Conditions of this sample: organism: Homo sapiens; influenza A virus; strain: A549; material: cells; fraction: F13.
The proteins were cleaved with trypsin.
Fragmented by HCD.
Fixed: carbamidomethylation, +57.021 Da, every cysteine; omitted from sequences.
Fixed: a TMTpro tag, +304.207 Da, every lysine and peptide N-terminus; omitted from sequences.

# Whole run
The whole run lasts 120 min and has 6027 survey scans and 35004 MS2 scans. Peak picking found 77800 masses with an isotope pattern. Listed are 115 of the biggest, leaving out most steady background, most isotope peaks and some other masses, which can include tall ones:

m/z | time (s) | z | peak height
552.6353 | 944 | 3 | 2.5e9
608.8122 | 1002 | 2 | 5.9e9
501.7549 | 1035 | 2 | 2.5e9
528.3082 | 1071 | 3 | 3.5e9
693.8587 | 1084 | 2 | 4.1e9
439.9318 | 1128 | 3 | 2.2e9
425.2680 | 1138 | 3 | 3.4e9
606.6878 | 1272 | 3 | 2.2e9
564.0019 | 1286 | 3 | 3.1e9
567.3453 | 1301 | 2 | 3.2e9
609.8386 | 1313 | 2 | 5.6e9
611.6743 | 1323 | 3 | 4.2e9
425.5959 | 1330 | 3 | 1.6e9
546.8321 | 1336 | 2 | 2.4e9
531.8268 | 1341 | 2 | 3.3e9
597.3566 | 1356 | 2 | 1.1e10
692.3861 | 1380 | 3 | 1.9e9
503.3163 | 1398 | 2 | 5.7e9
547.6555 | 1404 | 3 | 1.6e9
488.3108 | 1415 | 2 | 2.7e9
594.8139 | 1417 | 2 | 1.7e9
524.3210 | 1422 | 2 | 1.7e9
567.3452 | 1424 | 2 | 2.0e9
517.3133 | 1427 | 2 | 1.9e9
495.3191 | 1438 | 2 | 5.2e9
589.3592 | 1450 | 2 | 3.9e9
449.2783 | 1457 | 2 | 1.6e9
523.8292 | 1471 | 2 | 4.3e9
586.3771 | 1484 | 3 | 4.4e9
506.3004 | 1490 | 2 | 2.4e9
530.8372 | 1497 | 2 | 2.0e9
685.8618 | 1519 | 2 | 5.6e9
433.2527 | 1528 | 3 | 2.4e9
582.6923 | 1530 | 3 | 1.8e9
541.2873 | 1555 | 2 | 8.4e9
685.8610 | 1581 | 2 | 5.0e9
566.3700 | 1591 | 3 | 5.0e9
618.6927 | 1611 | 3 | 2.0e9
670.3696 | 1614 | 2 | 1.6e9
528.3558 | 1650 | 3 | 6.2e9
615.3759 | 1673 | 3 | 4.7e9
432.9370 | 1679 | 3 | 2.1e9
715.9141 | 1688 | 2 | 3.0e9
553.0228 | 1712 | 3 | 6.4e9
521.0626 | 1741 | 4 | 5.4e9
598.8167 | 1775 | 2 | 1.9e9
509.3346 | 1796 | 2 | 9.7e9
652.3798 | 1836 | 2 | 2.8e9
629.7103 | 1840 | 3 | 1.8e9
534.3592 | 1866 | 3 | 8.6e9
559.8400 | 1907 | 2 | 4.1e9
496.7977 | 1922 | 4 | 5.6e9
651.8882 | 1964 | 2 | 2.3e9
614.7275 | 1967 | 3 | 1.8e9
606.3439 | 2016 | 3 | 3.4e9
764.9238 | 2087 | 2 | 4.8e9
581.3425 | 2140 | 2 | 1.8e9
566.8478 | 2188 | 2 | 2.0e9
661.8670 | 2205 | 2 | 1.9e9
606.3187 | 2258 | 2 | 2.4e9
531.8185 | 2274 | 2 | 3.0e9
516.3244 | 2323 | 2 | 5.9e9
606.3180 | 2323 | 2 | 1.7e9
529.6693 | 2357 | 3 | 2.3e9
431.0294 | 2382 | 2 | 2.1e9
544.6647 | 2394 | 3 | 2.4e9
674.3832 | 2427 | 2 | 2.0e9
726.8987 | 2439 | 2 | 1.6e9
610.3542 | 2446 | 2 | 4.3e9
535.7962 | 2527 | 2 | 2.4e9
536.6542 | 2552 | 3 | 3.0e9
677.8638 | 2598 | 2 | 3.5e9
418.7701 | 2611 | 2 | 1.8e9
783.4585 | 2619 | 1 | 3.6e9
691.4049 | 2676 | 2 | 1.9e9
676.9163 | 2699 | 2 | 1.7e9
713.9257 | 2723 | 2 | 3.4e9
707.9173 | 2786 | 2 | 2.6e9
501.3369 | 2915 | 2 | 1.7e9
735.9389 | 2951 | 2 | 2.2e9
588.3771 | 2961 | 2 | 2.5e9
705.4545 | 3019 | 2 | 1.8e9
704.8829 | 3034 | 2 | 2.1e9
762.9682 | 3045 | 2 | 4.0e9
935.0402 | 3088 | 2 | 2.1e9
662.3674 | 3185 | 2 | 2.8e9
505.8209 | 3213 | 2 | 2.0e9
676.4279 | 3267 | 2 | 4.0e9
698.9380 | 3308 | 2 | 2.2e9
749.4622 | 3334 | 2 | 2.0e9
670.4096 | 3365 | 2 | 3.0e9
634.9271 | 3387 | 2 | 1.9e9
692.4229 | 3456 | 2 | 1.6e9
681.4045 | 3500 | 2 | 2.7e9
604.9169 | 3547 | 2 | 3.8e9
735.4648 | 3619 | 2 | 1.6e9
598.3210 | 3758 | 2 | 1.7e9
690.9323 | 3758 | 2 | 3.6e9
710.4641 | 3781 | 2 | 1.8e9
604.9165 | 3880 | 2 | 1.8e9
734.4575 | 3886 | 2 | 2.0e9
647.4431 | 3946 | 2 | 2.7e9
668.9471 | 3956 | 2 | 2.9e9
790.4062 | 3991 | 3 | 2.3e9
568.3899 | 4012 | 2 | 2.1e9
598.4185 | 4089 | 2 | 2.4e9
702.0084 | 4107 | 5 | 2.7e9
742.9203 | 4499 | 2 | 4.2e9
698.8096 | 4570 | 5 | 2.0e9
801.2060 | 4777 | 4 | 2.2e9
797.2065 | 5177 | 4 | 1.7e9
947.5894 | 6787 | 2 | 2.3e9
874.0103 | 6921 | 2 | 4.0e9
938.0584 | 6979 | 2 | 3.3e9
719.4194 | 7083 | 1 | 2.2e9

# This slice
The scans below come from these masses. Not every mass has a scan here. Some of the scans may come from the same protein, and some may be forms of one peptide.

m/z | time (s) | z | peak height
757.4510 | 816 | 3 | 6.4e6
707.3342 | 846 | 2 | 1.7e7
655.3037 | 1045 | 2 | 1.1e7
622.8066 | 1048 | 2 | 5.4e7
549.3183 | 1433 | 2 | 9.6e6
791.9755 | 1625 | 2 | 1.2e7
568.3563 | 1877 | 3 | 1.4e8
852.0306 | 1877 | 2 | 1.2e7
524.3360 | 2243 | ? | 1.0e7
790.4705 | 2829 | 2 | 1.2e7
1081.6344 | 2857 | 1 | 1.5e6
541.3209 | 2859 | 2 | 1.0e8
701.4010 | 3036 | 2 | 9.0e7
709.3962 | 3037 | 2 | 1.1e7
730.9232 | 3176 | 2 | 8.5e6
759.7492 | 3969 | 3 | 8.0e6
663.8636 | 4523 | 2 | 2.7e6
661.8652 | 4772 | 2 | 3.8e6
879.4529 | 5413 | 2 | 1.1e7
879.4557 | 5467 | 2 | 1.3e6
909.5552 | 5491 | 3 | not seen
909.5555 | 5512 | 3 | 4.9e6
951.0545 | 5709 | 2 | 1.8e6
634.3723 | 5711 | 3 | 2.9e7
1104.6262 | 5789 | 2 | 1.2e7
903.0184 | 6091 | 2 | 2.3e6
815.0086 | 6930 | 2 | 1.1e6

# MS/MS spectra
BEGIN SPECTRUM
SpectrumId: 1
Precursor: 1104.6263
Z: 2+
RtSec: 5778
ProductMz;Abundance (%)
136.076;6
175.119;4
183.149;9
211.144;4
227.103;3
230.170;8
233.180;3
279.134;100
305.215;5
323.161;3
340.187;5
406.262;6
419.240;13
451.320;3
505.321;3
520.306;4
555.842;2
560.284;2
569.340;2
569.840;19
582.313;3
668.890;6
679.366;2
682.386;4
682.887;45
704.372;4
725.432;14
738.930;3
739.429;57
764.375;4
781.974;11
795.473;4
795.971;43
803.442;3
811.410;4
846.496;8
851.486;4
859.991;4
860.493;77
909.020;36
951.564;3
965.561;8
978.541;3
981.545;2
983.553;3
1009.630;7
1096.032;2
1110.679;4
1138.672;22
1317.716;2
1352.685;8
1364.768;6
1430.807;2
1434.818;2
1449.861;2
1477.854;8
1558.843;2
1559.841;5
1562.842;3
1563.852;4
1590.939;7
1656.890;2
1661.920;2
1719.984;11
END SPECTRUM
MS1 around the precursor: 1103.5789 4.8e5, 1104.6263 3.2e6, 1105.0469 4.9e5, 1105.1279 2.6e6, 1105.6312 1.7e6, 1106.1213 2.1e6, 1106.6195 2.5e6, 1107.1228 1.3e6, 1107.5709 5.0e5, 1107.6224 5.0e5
First choice: TNGKEPELLEPIPY (very strong)
Source protein: Large ribosomal subunit protein eL21 (RPL21, P46778)
Peak annotations: Imm-Y 136.076, int(PI-CO) 183.149, int(PI) 211.144, int(EP) 227.103, y2 279.134, cleaved tag 305.215, int(PEL) 340.187, b1 406.262, b2 520.306, int(PELLE) 582.313, int(PELLEP) 679.366, b7 2+ 682.887, b8 2+ 739.429, b9 2+ 795.971, b10-H2O 2+ 851.486, b10 2+ 860.493, b11 2+ 909.020, b12 2+ 965.561, b4 1009.630, a5 1110.679, b5 1138.672, b7 1364.768, a8 1449.861, b8 1477.854, b9 1590.939, b10 1719.984

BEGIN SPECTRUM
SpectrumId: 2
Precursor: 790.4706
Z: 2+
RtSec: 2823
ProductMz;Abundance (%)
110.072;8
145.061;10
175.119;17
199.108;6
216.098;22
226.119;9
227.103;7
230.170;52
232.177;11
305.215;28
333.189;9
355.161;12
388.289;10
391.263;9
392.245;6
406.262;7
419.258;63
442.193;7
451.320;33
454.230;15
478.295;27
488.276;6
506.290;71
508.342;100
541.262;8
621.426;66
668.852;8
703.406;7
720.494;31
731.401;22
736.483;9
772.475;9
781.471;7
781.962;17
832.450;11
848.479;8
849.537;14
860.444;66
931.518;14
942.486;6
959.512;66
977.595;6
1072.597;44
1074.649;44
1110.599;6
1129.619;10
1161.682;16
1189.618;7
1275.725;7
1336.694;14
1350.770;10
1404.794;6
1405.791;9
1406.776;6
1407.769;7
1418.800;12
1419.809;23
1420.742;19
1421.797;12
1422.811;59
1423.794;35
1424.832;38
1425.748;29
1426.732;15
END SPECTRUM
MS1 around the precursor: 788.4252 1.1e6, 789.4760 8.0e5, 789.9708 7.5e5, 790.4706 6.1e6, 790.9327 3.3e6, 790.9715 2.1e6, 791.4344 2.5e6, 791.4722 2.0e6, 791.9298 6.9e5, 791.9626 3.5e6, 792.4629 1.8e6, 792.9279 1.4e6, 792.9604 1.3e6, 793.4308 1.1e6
First choice: NSPQEVIGK (very strong)
Source protein: Uridine 5'-monophosphate synthase (UMPS, P11172)
Peak annotations: int(PQ) 226.119, cleaved tag 305.215, int(PQE) 355.161, a1 391.263, b1 419.258, int(SPQE) 442.193, y1 451.320, int(PQEV) 454.230, a2 478.295, b2-H2O 488.276, b2 506.290, y2 508.342, y3 621.426, a4 703.406, y4 720.494, b4 731.401, precursor-H2O 2+ 781.471, precursor-NH3 2+ 781.962, a5 832.450, y5 849.537, b5 860.444, a6 931.518, b6-NH3 942.486, b6 959.512, y6 977.595, b7 1072.597, y7 1074.649, b8 1129.619, y8 1161.682

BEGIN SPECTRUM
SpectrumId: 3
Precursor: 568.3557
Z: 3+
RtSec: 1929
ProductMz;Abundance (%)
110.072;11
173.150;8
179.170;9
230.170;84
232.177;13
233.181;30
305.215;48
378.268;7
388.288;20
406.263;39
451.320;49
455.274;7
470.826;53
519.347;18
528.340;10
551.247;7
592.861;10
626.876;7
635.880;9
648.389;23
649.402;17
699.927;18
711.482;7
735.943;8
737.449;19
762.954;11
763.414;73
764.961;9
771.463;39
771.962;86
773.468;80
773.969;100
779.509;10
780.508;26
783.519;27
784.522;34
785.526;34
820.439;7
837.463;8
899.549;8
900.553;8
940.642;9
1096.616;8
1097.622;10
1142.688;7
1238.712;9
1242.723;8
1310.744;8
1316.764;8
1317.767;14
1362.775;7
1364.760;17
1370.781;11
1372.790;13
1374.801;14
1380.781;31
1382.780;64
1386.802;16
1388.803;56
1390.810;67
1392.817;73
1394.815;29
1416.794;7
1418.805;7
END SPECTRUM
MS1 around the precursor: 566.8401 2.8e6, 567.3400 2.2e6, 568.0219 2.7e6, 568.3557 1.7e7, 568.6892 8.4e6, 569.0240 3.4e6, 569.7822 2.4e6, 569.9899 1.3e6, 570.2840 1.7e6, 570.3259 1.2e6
First choice: TLEDGKK (very strong)
Source protein: Thioredoxin domain-containing protein 12 (TXNDC12, O95881)
Peak annotations: cleaved tag 305.215, a1 378.268, b1 406.263, y1 451.320, y3 2+ 470.826, b2 519.347, y4 2+ 528.340, y5 2+ 592.861, b6 2+ 626.876, b3 648.389, y6 2+ 649.402, b4 763.414, b5 820.439, y3 940.642

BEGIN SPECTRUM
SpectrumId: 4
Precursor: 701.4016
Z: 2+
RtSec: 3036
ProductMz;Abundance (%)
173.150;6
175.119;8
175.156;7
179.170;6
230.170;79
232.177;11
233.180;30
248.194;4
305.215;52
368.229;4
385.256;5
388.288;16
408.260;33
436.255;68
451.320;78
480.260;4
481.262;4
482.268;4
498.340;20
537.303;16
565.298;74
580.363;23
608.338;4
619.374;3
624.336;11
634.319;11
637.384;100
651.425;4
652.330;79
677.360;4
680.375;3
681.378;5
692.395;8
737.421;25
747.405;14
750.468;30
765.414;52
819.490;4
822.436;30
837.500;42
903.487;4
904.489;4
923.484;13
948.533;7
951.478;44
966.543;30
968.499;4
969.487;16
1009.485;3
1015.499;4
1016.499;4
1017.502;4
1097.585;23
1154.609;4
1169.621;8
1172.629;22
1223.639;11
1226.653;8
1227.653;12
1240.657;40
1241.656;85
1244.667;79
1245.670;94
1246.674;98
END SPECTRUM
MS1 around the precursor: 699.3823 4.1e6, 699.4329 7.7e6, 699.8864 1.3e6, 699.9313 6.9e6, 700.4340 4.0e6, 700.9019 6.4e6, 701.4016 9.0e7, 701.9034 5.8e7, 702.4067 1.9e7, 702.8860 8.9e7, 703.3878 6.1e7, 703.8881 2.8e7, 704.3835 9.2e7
First choice: MESLGEK (very strong)
Source protein: Isoform 3 of Glutaminase kidney isoform, mitochondrial (GLS, O94925-3)
Peak annotations: cleaved tag 305.215, a1 408.260, b1 436.255, y1 451.320, a2 537.303, b2 565.298, y2 580.363, y3-H2O 619.374, a3 624.336, b3-H2O 634.319, y3 637.384, b3 652.330, precursor-H2O 2+ 692.395, a4 737.421, b4-H2O 747.405, y4 750.468, b4 765.414, y5-H2O 819.490, b5 822.436, y5 837.500, a6 923.484, y6-H2O 948.533, b6 951.478, y6 966.543

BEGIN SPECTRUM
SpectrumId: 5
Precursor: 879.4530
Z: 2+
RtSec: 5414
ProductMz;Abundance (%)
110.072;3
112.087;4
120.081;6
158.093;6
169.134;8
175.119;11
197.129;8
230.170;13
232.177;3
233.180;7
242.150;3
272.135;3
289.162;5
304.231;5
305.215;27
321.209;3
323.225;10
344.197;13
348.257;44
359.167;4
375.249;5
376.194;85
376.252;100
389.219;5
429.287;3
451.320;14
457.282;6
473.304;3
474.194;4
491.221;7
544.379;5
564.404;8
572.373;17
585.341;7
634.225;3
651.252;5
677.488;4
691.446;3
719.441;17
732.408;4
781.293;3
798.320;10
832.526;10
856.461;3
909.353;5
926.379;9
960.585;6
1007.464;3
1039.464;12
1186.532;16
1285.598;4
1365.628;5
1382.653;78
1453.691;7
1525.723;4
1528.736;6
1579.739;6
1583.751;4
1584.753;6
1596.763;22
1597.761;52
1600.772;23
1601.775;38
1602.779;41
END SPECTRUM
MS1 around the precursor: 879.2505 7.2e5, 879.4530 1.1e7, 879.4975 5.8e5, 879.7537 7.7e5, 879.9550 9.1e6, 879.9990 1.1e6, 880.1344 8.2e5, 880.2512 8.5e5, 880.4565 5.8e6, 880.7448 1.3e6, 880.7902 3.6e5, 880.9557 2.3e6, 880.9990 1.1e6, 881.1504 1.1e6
First choice: APVFLQFCDSGGR (very strong)
Source protein: Membralin (TMEM259, Q4ZIN3)
Peak annotations: Imm-R-NH3 112.087, Imm-F 120.081, y1-NH3 158.093, int(PV-CO) 169.134, y1 175.119, int(PV) 197.129, int(LQ) 242.150, y3-NH3 272.135, y3 289.162, cleaved tag 305.215, int(PVF) 344.197, a1 348.257, y4-NH3 359.167, y4 376.194, b1 376.252, int(FLQ) 389.219, int(PVFL) 457.282, b2 473.304, y5-NH3 474.194, y5 491.221, a3 544.379, b3 572.373, int(PVFLQ) 585.341, y6-NH3 634.225, y6 651.252, a4 691.446, b4 719.441, int(PVFLQF) 732.408, y7-NH3 781.293, y7 798.320, b5 832.526, y8-NH3 909.353, y8 926.379, b6 960.585, y9 1039.464, y10 1186.532, y11 1285.598, y12-NH3 1365.628, y12 1382.653

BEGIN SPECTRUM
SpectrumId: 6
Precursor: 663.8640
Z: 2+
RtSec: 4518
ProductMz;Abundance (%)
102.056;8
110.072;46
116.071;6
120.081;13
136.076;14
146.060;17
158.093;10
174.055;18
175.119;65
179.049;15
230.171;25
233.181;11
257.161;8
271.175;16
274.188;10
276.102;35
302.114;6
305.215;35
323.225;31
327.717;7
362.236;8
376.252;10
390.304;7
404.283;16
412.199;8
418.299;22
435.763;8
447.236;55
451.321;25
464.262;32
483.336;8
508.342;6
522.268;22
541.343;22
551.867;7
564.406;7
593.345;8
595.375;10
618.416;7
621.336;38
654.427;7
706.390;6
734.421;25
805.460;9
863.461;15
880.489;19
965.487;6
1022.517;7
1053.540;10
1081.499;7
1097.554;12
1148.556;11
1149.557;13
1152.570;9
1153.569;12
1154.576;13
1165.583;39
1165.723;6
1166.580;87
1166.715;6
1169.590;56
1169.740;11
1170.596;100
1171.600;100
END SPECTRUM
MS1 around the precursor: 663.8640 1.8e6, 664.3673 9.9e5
First choice: GCVLEW[+3.9949]VR (strong)
Source protein: Putative phospholipase B-like 2 (PLBD2, Q8NHP8)
Peak annotations: Imm-E 102.056, y1-NH3 158.093, y1 175.119, y2-NH3 257.161, y2 274.188, cleaved tag 305.215, b1 362.236, y3-NH3 447.236, y3 464.262, b2 522.268, a3 593.345, b3 621.336, y5 706.390, b4 734.421, y6 805.460, b5 863.461, y7 965.487, b6 1053.540

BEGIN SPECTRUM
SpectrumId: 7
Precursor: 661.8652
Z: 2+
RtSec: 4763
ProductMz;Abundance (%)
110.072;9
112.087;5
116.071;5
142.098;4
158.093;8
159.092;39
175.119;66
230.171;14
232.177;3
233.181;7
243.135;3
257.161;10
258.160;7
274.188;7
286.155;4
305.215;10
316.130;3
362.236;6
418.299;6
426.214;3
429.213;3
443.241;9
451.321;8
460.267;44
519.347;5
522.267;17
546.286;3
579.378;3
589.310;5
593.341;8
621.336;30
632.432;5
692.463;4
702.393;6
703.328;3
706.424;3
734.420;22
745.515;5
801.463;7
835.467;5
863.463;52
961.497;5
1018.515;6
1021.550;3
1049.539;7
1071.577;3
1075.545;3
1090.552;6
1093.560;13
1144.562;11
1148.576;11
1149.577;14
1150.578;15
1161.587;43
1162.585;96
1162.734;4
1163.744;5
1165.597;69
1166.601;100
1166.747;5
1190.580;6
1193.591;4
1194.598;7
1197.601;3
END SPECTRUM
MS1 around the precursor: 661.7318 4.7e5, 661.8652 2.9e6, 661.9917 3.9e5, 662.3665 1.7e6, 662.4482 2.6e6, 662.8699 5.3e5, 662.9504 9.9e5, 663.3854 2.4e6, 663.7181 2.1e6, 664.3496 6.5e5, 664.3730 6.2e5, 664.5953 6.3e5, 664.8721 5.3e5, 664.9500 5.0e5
Against scan 6, this peptide measures about 4.00 Da lighter. The peaks in common include that scan's b1, b2, b3, b4, b5, y1 and y2. Shifted by that mass: scan 6's b6 to 1049.539, y3 to 460.267, y5 to 702.393, y6 to 801.463, y7 to 961.497.
First choice: GCVLEWVR (very strong)
Source protein: Putative phospholipase B-like 2 (PLBD2, Q8NHP8)
Peak annotations: Imm-R-NH3 112.087, y1-NH3 158.093, Imm-W 159.092, y1 175.119, y2-NH3 257.161, y2 274.188, y4-H2O 2+ 286.155, cleaved tag 305.215, b1 362.236, int(LEW) 429.213, y3-NH3 443.241, y3 460.267, b2 522.267, y4 589.310, a3 593.341, b3 621.336, y5 702.393, a4 706.424, b4 734.420, y6 801.463, a5 835.467, b5 863.463, y7 961.497, a6 1021.550, b6 1049.539

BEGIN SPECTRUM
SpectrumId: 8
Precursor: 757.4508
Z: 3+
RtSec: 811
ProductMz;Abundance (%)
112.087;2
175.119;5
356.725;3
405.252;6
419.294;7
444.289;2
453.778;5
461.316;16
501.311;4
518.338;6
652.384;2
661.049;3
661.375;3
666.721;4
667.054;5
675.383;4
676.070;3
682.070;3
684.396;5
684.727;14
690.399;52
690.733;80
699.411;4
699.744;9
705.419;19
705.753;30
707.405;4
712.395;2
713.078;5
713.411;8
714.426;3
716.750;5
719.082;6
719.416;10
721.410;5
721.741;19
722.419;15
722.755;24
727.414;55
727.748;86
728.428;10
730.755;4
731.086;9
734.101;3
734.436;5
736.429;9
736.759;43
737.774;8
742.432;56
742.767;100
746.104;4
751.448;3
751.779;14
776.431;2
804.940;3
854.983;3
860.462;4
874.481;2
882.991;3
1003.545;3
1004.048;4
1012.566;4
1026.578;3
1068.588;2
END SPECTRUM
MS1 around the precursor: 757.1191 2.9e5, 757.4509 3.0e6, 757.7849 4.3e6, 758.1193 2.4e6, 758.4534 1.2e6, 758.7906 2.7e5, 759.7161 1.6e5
First choice: unassigned

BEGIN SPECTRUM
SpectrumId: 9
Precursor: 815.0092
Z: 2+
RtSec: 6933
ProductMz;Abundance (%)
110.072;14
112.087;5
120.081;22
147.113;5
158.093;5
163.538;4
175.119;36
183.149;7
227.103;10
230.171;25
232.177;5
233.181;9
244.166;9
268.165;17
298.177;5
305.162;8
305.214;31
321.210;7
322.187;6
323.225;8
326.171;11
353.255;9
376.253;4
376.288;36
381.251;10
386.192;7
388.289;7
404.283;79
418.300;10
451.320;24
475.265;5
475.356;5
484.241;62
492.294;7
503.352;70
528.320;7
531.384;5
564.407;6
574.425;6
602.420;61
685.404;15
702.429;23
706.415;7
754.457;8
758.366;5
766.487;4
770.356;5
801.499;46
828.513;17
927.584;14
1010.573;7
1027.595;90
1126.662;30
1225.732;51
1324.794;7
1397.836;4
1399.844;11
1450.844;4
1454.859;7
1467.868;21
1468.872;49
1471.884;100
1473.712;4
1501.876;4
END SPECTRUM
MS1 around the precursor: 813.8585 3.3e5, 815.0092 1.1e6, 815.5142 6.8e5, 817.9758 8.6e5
First choice: VVVPEVPLGIFR (very strong)
Source protein: Bromodomain and WD repeat-containing protein 1 (BRWD1, Q9NSI6)
Peak annotations: Imm-R-NH3 112.087, Imm-F 120.081, y1-NH3 158.093, y1 175.119, int(PE) 227.103, int(PLG) 268.165, y2-NH3 305.162, cleaved tag 305.214, y2 322.187, int(VPE) 326.171, a1 376.288, int(PLGI) 381.251, b1 404.283, y4-NH3 475.265, a2 475.356, y4 492.294, b2 503.352, int(PLGIF) 528.320, a3 574.425, b3 602.420, y6-NH3 685.404, y6 702.429, y7 801.499, b5 828.513, b6 927.584, y9-NH3 1010.573, y9 1027.595, y10 1126.662, y11 1225.732

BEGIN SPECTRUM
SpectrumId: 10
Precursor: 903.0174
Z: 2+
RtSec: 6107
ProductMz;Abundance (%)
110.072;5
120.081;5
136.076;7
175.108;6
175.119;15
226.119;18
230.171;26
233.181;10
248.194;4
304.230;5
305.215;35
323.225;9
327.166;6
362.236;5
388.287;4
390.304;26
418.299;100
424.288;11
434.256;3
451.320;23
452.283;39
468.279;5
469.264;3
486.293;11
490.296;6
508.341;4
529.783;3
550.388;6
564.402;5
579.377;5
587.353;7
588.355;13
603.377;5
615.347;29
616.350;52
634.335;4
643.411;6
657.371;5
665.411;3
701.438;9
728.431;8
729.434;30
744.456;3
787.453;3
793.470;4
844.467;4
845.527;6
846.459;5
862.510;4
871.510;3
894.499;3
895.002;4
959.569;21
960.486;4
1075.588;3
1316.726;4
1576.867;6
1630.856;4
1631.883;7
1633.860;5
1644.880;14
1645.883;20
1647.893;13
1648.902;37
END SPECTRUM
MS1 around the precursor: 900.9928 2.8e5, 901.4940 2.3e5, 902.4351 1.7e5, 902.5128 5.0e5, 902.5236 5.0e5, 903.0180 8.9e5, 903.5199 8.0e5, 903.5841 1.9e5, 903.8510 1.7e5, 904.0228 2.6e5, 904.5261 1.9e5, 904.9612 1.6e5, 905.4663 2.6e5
First choice: GQLQDNPAYLLLR (strong)
Source protein: snRNA-activating protein complex subunit 4 (SNAPC4, Q5SXM2)
Peak annotations: Imm-Y 136.076, y1 175.119, cleaved tag 305.215, b1 362.236, b2 490.296, b3 603.377, y7 845.527, b5 846.459, precursor-NH3 2+ 894.499, precursor-NH3 2+ 13C 895.002, y8 959.569

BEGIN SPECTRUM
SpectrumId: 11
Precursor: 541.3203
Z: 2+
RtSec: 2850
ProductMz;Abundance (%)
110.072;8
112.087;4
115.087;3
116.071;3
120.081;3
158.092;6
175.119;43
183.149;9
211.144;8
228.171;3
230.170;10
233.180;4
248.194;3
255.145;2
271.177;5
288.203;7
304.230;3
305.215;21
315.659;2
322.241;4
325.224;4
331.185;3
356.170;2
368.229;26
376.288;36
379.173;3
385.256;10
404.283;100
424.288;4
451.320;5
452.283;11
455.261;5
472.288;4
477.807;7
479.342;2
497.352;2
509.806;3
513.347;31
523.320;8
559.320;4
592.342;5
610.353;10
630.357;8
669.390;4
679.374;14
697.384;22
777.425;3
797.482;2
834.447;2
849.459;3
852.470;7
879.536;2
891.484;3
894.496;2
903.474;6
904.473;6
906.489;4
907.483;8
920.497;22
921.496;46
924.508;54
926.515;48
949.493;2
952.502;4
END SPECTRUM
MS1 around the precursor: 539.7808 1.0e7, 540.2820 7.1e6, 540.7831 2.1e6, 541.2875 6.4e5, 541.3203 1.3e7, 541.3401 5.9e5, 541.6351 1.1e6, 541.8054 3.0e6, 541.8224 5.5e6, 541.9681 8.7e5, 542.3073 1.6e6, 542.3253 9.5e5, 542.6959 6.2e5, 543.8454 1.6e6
First choice: FASSPLR (very strong)
Source protein: Protein transport protein Sec31A (SEC31A, O94979)
Peak annotations: Imm-R-NH3 112.087, Imm-F 120.081, y1-NH3 158.092, y1 175.119, y2-NH3 271.177, y2 288.203, cleaved tag 305.215, y3-NH3 368.229, y3 385.256, a1 424.288, b1 452.283, y4-NH3 455.261, y4 472.288, b2 523.320, y5 559.320, b3-H2O 592.342, b3 610.353, y6 630.357, a4 669.390, b4-H2O 679.374, b4 697.384

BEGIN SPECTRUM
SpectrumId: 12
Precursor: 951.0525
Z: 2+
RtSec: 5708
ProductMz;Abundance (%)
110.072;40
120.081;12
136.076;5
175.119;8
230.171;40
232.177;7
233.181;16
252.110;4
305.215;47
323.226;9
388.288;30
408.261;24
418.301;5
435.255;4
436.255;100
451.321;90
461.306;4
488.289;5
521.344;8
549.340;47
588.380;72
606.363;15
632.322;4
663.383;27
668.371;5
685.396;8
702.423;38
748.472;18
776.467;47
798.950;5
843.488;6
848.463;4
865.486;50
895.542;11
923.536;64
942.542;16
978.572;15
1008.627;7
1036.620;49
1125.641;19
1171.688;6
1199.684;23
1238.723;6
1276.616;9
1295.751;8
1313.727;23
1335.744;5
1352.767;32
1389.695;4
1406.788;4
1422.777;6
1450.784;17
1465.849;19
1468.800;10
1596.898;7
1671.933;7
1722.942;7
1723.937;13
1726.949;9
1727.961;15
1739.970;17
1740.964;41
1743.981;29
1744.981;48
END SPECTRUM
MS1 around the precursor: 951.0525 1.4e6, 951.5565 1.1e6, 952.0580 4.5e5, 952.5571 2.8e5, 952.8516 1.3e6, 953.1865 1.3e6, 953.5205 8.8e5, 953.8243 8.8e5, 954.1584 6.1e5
First choice: MIGGLFIYNHK (very strong)
Source protein: AP-2 complex subunit mu (AP2M1, Q96CW1)
Peak annotations: Imm-H 110.072, Imm-F 120.081, Imm-Y 136.076, int(NH) 252.110, cleaved tag 305.215, a1 408.261, b1 436.255, y1 451.321, a2 521.344, b2 549.340, y2 588.380, b3 606.363, b4 663.383, y9-NH3 2+ 668.371, y3-NH3 685.396, y3 702.423, a5 748.472, b5 776.467, y4-NH3 848.463, y4 865.486, a6 895.542, b6 923.536, precursor-NH3 2+ 942.542, y5 978.572, a7 1008.627, b7 1036.620, y6 1125.641, a8 1171.688, b8 1199.684, y7 1238.723, y8 1295.751, b9 1313.727, y9-NH3 1335.744, y9 1352.767, b10 1450.784, y10 1465.849

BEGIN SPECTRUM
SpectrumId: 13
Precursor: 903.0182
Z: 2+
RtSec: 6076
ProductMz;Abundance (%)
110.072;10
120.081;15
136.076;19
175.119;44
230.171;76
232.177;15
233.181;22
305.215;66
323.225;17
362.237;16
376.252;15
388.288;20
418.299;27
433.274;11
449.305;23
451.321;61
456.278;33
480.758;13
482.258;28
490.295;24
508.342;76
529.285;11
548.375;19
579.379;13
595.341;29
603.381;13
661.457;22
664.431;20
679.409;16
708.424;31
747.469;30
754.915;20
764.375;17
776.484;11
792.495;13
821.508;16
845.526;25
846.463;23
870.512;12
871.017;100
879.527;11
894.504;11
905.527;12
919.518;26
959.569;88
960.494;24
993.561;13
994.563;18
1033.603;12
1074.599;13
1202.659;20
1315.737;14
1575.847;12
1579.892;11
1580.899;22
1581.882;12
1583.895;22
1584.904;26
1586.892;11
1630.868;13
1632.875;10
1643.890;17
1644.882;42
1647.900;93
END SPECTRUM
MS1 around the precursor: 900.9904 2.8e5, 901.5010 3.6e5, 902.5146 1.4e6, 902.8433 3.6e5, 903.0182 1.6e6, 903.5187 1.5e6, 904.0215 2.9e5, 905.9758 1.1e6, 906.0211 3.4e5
The same precursor as scan 10. The peaks in common include that scan's b1, b2, b3, b5, y1, y7 and y8.
First choice: GQLQDNPAYLLLR (very strong)
Source protein: snRNA-activating protein complex subunit 4 (SNAPC4, Q5SXM2)
Peak annotations: Imm-Y 136.076, y1 175.119, cleaved tag 305.215, b1 362.237, b2 490.295, y9-NH3 2+ 529.285, b3 603.381, y7 845.526, b5 846.463, precursor-NH3 2+ 894.504, y8 959.569, y9 1074.599, y10 1202.659, y11 1315.737

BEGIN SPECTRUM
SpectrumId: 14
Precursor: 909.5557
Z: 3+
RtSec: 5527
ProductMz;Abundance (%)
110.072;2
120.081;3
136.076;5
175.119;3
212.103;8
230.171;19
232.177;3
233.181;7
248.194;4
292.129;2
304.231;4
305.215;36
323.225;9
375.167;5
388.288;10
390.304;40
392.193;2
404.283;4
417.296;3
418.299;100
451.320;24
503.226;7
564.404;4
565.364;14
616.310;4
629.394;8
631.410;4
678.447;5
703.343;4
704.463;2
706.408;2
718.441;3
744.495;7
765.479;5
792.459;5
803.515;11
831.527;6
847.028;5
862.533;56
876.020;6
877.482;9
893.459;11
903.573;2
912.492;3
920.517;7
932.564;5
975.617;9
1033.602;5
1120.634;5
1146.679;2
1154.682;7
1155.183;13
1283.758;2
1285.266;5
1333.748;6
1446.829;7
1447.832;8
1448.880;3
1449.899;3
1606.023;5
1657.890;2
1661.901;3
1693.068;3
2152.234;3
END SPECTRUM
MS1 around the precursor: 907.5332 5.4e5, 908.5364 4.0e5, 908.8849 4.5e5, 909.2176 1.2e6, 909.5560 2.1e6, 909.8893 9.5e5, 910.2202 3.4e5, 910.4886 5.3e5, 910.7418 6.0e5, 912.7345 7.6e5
First choice: IPNYQLSPTKLPSINK picked at isotope +1 (very strong)
Source protein: Nibrin (NBN, O60934)
Peak annotations: Imm-Y 136.076, int(PN) 212.103, int(YQ) 292.129, cleaved tag 305.215, int(PNY) 375.167, a1 390.304, b1 418.299, y1 451.320, int(PNYQ) 503.226, y2 565.364, int(PNYQL) 616.310, b3 629.394, int(PTK) 631.410, y3 678.447, int(PNYQLS) 703.343, y7 2+ 704.463, int(SPTK) 718.441, int(PTKL) 744.495, y4 765.479, b4 792.459, y9 2+ 803.515, y10 2+ 847.028, y5 862.533, b10 2+ 876.020, y11 2+ 903.573, b5 920.517, b11 2+ 932.564, y6 975.617, b6 1033.602, b7 1120.634, y15 2+ 1154.682, y15 2+ 13C 1155.183, y9 1606.023

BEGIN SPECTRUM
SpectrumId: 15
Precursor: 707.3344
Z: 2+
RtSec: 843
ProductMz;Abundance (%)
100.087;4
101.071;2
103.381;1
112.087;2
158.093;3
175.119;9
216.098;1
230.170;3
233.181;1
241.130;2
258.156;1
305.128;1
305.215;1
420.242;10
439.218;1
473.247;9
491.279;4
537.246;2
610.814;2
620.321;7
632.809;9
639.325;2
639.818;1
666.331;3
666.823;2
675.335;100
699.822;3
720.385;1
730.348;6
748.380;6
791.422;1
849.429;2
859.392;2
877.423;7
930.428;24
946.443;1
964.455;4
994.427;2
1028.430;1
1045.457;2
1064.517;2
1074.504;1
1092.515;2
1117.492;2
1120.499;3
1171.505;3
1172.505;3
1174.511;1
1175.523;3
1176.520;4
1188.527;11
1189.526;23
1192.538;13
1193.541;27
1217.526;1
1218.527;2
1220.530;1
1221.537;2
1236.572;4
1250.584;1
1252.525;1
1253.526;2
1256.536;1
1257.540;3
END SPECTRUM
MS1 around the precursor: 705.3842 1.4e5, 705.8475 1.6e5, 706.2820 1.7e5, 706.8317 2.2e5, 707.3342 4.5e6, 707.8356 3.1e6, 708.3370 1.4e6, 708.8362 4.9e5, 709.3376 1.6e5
First choice: DAEQESQM[+15.9949]R (very strong)
Source protein: Guided entry of tail-anchored proteins factor 1 (GET1, O00258)
Peak annotations: Imm-Q 101.071, Imm-R-NH3 112.087, y1-NH3 158.093, y1 175.119, y2-CH4SO 258.156, y2-NH3 305.128, cleaved tag 305.215, b1 420.242, y4-CH4SO 473.247, b2 491.279, y4 537.246, b3 620.321, precursor-CH4SO 2+ 675.335, a4 720.385, y6-CH4SO 730.348, b4 748.380, a5 849.429, y7-CH4SO 859.392, b5 877.423, y8-CH4SO 930.428, b6-H2O 946.443, b6 964.455, y8 994.427, a7 1064.517, b7-H2O 1074.504, b7 1092.515, b8-H2O 1221.537

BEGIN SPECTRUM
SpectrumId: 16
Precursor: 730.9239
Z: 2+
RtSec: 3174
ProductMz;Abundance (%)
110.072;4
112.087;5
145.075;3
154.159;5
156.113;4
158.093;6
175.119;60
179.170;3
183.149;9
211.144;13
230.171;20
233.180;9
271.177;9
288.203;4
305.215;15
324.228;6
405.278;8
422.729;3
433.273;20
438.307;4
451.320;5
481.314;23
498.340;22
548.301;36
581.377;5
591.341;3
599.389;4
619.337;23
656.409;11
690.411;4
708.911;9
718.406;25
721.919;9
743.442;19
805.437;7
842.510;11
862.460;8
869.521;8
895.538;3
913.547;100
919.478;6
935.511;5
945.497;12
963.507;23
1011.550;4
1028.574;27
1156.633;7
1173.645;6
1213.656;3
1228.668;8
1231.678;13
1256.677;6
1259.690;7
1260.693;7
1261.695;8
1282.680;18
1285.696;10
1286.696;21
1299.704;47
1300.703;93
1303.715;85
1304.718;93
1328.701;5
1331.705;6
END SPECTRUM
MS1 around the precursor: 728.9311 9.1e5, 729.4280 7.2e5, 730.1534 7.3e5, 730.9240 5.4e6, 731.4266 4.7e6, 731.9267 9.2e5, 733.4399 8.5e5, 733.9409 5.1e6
First choice: QDAVSGTPLLR (very strong)
Source protein: Piezo-type mechanosensitive ion channel component 1 (PIEZO1, Q92508)
Peak annotations: Imm-R-NH3 112.087, y1-NH3 158.093, y1 175.119, int(PL-CO) 183.149, int(PL) 211.144, y2-NH3 271.177, y2 288.203, cleaved tag 305.215, int(PLL) 324.228, a1 405.278, b1 433.273, y4-NH3 481.314, y4 498.340, b2 548.301, y5-H2O 581.377, a3 591.341, y5 599.389, b3 619.337, y6 656.409, a4 690.411, b4 718.406, precursor-H2O 2+ 721.919, y7 743.442, b5 805.437, y8 842.510, b6 862.460, y9-H2O 895.538, y9 913.547, a7 935.511, b7-H2O 945.497, b7 963.507, y10-NH3 1011.550, y10 1028.574, b9 1173.645

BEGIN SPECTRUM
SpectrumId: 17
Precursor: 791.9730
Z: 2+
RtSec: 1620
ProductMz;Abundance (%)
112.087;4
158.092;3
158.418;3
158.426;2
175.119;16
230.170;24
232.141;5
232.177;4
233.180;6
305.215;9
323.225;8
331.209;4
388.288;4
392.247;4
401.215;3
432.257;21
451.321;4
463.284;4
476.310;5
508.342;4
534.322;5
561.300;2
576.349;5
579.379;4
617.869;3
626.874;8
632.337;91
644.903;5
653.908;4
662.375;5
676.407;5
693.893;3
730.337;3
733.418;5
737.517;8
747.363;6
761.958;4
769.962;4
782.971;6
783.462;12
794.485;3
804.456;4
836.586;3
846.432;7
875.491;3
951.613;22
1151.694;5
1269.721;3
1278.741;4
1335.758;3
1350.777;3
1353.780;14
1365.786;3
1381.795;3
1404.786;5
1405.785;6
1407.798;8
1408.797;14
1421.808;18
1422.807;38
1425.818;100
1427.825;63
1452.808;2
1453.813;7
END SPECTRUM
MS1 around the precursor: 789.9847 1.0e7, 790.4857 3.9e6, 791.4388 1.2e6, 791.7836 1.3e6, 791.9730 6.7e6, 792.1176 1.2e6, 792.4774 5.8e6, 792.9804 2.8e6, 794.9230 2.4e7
First choice: KVDAETVGR (very strong)
Source protein: Uridine 5'-monophosphate synthase (UMPS, P11172)
Peak annotations: Imm-R-NH3 112.087, y1-NH3 158.092, y1 175.119, y2 232.141, cleaved tag 305.215, y3 331.209, y4 432.257, y5 561.300, b5 2+ 576.349, b6-H2O 2+ 617.869, b6 2+ 626.874, y6 632.337, b7 2+ 676.407, y7-NH3 730.337, b1 737.517, y7 747.363, precursor-H2O 2+ 782.971, precursor-NH3 2+ 783.462, b2 836.586, y8 846.432, b3 951.613, b5 1151.694

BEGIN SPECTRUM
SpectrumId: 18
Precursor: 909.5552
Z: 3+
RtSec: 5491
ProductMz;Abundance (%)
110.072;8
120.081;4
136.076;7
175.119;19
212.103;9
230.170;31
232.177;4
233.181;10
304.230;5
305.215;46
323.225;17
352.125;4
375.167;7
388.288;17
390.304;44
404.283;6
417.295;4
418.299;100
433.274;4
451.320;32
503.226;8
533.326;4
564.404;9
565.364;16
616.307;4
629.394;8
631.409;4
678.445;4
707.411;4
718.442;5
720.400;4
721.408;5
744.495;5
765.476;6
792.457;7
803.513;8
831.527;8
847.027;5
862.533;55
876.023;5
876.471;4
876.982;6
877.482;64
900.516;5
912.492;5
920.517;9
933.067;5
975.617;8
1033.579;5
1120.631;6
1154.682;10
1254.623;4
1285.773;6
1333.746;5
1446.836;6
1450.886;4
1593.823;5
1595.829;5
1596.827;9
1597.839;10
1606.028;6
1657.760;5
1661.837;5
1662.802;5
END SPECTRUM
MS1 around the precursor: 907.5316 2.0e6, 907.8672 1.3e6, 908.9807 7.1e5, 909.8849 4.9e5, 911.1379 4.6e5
First choice: IPNYQLSPTKLPSINK picked at isotope +1 (very strong)
Source protein: Nibrin (NBN, O60934)
Peak annotations: Imm-Y 136.076, int(PN) 212.103, cleaved tag 305.215, int(PNY) 375.167, a1 390.304, b1 418.299, y1 451.320, int(PNYQ) 503.226, y2 565.364, int(PNYQL) 616.307, b3 629.394, int(PTK) 631.409, y3 678.445, int(SPTK) 718.442, int(PTKL) 744.495, y4 765.476, b4 792.457, y9 2+ 803.513, y10 2+ 847.027, y5 862.533, b10 2+ 876.023, b5 920.517, y6 975.617, b7 1120.631, y15 2+ 1154.682, y9 1606.028

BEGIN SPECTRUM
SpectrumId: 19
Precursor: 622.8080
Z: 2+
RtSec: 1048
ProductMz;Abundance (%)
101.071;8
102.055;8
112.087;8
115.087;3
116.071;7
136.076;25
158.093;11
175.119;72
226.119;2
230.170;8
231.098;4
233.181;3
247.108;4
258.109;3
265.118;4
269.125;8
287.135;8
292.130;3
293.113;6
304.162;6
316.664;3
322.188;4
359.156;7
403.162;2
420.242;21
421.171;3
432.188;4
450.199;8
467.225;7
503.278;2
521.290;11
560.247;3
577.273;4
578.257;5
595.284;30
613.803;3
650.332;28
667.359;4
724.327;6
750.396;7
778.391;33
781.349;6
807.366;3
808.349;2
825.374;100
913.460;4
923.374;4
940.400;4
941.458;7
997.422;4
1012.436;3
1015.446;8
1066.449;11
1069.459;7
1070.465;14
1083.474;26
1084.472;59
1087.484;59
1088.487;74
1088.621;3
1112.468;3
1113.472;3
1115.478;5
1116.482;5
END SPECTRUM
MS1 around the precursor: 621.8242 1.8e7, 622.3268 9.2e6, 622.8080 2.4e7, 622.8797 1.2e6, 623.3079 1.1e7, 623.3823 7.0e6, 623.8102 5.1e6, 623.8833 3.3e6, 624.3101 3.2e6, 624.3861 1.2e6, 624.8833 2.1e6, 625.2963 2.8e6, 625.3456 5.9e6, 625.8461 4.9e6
First choice: DTEQYER (very strong)
Source protein: Periodic tryptophan protein 1 homolog (PWP1, Q13610)
Peak annotations: Imm-Q 101.071, Imm-E 102.055, Imm-R-NH3 112.087, Imm-Y 136.076, y1-NH3 158.093, y1 175.119, int(TE) 231.098, int(EQ) 258.109, int(YE-CO) 265.118, y2-NH3 287.135, int(QY) 292.130, int(YE) 293.113, y2 304.162, int(TEQ) 359.156, int(EQY-H2O) 403.162, b1 420.242, int(EQY) 421.171, y3-NH3 450.199, y3 467.225, b2-H2O 503.278, b2 521.290, y4-H2O 577.273, y4-NH3 578.257, y4 595.284, precursor-H2O 2+ 613.803, b3 650.332, y5 724.327, a4 750.396, b4 778.391, y6-H2O 807.366, y6-NH3 808.349, y6 825.374, a5 913.460, b5 941.458

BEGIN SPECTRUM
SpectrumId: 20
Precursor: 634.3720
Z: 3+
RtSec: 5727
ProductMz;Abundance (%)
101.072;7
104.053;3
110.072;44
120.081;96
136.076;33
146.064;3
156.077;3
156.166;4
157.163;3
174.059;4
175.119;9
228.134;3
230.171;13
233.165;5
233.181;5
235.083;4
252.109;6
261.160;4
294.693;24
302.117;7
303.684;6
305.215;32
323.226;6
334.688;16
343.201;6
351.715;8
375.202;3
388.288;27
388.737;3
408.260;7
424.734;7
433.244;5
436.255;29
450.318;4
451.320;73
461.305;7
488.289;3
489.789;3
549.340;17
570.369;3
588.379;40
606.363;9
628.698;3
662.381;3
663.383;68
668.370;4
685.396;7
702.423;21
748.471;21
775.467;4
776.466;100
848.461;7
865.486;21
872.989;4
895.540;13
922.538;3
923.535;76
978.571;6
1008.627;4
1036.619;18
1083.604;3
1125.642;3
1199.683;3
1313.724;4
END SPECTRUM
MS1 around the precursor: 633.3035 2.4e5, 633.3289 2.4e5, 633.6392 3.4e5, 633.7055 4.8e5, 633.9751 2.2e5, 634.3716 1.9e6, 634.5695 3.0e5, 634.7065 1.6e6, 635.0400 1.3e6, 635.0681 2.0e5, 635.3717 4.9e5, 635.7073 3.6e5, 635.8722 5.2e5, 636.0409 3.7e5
Same neutral mass as scan 12, at another charge and at about the same time. The peaks in common include that scan's b8, b9, y1, y2, y3, y4, y5 and y6.
First choice: MIGGLFIYNHK (very strong)
Source protein: AP-2 complex subunit mu (AP2M1, Q96CW1)
Peak annotations: Imm-M 104.053, Imm-H 110.072, Imm-F 120.081, Imm-Y 136.076, int(IGG) 228.134, int(LF-CO) 233.165, int(NH) 252.109, int(LF) 261.160, y2 2+ 294.693, cleaved tag 305.215, y3-NH3 2+ 343.201, y3 2+ 351.715, int(GGLF) 375.202, a1 408.260, y4-NH3 2+ 424.734, y4 2+ 433.244, b1 436.255, y1 451.320, y5 2+ 489.789, b2 549.340, y2-H2O 570.369, y2 588.379, b3 606.363, precursor-NH3 3+ 628.698, b4 663.383, y9-NH3 2+ 668.370, y3-NH3 685.396, y3 702.423, a5 748.471, b5 776.466, y4-NH3 848.461, y4 865.486, a6 895.540, b6 923.535, y5 978.571, a7 1008.627, b7 1036.619, y6 1125.642, b8 1199.683, b9 1313.724

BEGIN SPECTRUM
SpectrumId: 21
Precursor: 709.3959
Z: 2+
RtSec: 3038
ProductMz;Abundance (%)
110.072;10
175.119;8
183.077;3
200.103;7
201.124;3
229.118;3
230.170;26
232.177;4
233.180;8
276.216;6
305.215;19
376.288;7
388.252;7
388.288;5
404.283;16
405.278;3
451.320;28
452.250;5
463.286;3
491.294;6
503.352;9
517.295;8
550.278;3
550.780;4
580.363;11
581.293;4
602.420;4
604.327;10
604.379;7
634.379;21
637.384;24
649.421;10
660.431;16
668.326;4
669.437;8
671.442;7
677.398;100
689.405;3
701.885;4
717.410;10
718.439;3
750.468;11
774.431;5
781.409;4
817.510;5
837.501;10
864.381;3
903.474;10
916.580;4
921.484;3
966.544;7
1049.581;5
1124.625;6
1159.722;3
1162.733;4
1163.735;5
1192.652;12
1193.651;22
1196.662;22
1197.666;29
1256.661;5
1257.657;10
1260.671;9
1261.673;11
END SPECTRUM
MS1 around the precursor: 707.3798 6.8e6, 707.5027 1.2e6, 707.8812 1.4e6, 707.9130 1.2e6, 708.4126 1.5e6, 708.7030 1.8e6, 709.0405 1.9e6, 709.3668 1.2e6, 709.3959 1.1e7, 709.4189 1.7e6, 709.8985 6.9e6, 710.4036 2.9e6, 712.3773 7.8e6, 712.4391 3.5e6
Relative to scan 4, the neutral mass is about 15.99 Da heavier. The peaks in common include that scan's y1, y2, y3, y4, y5 and y6. Shifted by that mass: that scan's b1 to 452.250, b2 to 581.293, b3 to 668.326, b4 to 781.409.
First choice: M[+15.9949]ESLGEK (very strong)
Source protein: Isoform 3 of Glutaminase kidney isoform, mitochondrial (GLS, O94925-3)
Peak annotations: cleaved tag 305.215, y1 451.320, b1 452.250, b2-CH4SO 517.295, y2 580.363, b2 581.293, b3-CH4SO 604.327, y3 637.384, b3 668.326, precursor-CH4SO 2+ 677.398, b4-CH4SO 717.410, y4 750.468, b5-CH4SO 774.431, b4 781.409, y5 837.501, b6-CH4SO 903.474, y6 966.544

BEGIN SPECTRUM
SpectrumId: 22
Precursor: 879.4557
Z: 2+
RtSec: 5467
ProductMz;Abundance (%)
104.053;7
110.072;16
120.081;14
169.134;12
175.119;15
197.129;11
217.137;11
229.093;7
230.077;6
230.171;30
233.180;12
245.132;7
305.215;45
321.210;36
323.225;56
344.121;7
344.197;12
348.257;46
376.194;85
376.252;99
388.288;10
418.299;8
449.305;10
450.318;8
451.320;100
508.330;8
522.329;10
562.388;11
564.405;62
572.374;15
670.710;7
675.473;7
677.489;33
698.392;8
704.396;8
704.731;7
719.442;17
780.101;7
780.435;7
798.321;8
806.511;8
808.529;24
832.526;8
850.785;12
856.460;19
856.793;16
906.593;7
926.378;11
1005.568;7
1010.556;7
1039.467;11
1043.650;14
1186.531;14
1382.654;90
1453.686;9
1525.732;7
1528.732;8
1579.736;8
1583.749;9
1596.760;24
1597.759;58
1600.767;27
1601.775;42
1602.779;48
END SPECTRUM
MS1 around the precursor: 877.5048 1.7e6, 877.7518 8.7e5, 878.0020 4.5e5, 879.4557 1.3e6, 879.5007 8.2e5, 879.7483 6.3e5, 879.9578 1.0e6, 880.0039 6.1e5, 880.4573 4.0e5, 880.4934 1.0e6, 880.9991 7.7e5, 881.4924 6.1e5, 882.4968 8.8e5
Same precursor as scan 5. The peaks in common include that scan's b5, y1, y4, y7, y8, y9, y10 and y12.
First choice: APVFLQFCDSGGR (very strong)
Source protein: Membralin (TMEM259, Q4ZIN3)
Peak annotations: Imm-F 120.081, y1 175.119, cleaved tag 305.215, int(PVF) 344.197, a1 348.257, y4 376.194, b1 376.252, b3 572.374, b4 719.442, y7 798.321, b5 832.526, y8 926.378, y9 1039.467, y10 1186.531, y12 1382.654

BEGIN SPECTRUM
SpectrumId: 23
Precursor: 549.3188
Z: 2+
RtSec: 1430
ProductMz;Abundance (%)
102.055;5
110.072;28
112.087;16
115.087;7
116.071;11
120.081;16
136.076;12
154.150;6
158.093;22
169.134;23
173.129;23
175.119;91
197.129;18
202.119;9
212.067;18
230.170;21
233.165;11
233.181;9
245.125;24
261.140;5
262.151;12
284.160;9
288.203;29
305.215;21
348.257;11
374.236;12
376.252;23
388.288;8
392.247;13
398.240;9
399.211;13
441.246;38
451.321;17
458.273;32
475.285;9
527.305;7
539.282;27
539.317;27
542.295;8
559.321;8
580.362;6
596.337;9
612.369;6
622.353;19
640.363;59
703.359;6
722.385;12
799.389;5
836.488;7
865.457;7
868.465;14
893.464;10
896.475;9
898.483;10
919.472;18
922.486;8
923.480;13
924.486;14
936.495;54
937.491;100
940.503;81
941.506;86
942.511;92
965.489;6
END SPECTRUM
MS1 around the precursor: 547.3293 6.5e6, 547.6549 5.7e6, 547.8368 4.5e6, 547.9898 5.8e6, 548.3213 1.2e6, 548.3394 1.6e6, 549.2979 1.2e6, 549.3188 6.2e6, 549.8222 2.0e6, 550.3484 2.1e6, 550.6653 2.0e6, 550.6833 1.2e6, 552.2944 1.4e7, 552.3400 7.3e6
First choice: AYTPVSR (moderate)
Source protein: Alpha-L-iduronidase (IDUA, P35475), if the peptide is right
Peak annotations: Imm-R-NH3 112.087, Imm-Y 136.076, y1-NH3 158.093, y1 175.119, y2-NH3 245.125, y2 262.151, int(PVS) 284.160, cleaved tag 305.215, a1 348.257, b1 376.252, y4-NH3 441.246, y4 458.273, b2 539.317, y5-NH3 542.295, y5 559.321, a3 612.369, b3-H2O 622.353, b3 640.363, y6 722.385, b5 836.488

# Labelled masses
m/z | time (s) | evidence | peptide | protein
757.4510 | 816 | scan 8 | no label | -
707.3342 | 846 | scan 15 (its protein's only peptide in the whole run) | DAEQESQM[+15.9949]R | GET1 (rests on one peptide)
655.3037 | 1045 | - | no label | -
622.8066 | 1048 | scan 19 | DTEQYER | PWP1
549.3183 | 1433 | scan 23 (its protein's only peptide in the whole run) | AYTPVSR (uncertain) | IDUA, if the peptide is right (rests on one peptide)
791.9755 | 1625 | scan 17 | KVDAETVGR | UMPS
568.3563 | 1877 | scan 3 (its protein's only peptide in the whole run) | TLEDGKK | TXNDC12 (rests on one peptide)
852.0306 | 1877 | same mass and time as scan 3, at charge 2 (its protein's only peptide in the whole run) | TLEDGKK | TXNDC12 (rests on one peptide)
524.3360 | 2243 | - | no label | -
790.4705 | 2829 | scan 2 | NSPQEVIGK | UMPS
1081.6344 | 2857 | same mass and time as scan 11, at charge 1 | FASSPLR | SEC31A
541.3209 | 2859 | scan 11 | FASSPLR | SEC31A
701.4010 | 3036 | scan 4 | MESLGEK | GLS
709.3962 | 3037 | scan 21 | M[+15.9949]ESLGEK | GLS
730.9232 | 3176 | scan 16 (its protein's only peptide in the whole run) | QDAVSGTPLLR | PIEZO1 (rests on one peptide)
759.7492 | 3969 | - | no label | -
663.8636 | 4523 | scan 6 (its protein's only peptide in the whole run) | GCVLEW[+3.9949]VR | PLBD2 (rests on one peptide)
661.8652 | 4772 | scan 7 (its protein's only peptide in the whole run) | GCVLEWVR | PLBD2 (rests on one peptide)
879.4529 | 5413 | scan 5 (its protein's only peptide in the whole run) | APVFLQFCDSGGR | TMEM259 (rests on one peptide)
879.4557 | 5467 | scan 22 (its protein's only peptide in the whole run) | APVFLQFCDSGGR | TMEM259 (rests on one peptide)
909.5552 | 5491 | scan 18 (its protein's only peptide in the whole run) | IPNYQLSPTKLPSINK picked at isotope +1 | NBN (rests on one peptide)
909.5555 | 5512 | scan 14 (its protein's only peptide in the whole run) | IPNYQLSPTKLPSINK picked at isotope +1 | NBN (rests on one peptide)
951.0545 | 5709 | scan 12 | MIGGLFIYNHK | AP2M1
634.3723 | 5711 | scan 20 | MIGGLFIYNHK | AP2M1
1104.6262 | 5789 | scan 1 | TNGKEPELLEPIPY | RPL21
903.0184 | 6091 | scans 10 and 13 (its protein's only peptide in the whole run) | GQLQDNPAYLLLR | SNAPC4 (rests on one peptide)
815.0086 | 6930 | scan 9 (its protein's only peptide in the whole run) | VVVPEVPLGIFR | BRWD1 (rests on one peptide)

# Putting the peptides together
- Scans 2 and 17: 2 peptides of Uridine 5'-monophosphate synthase (UMPS, P11172). These scans cover residues 188-196 and 433-441 of its 480 residues.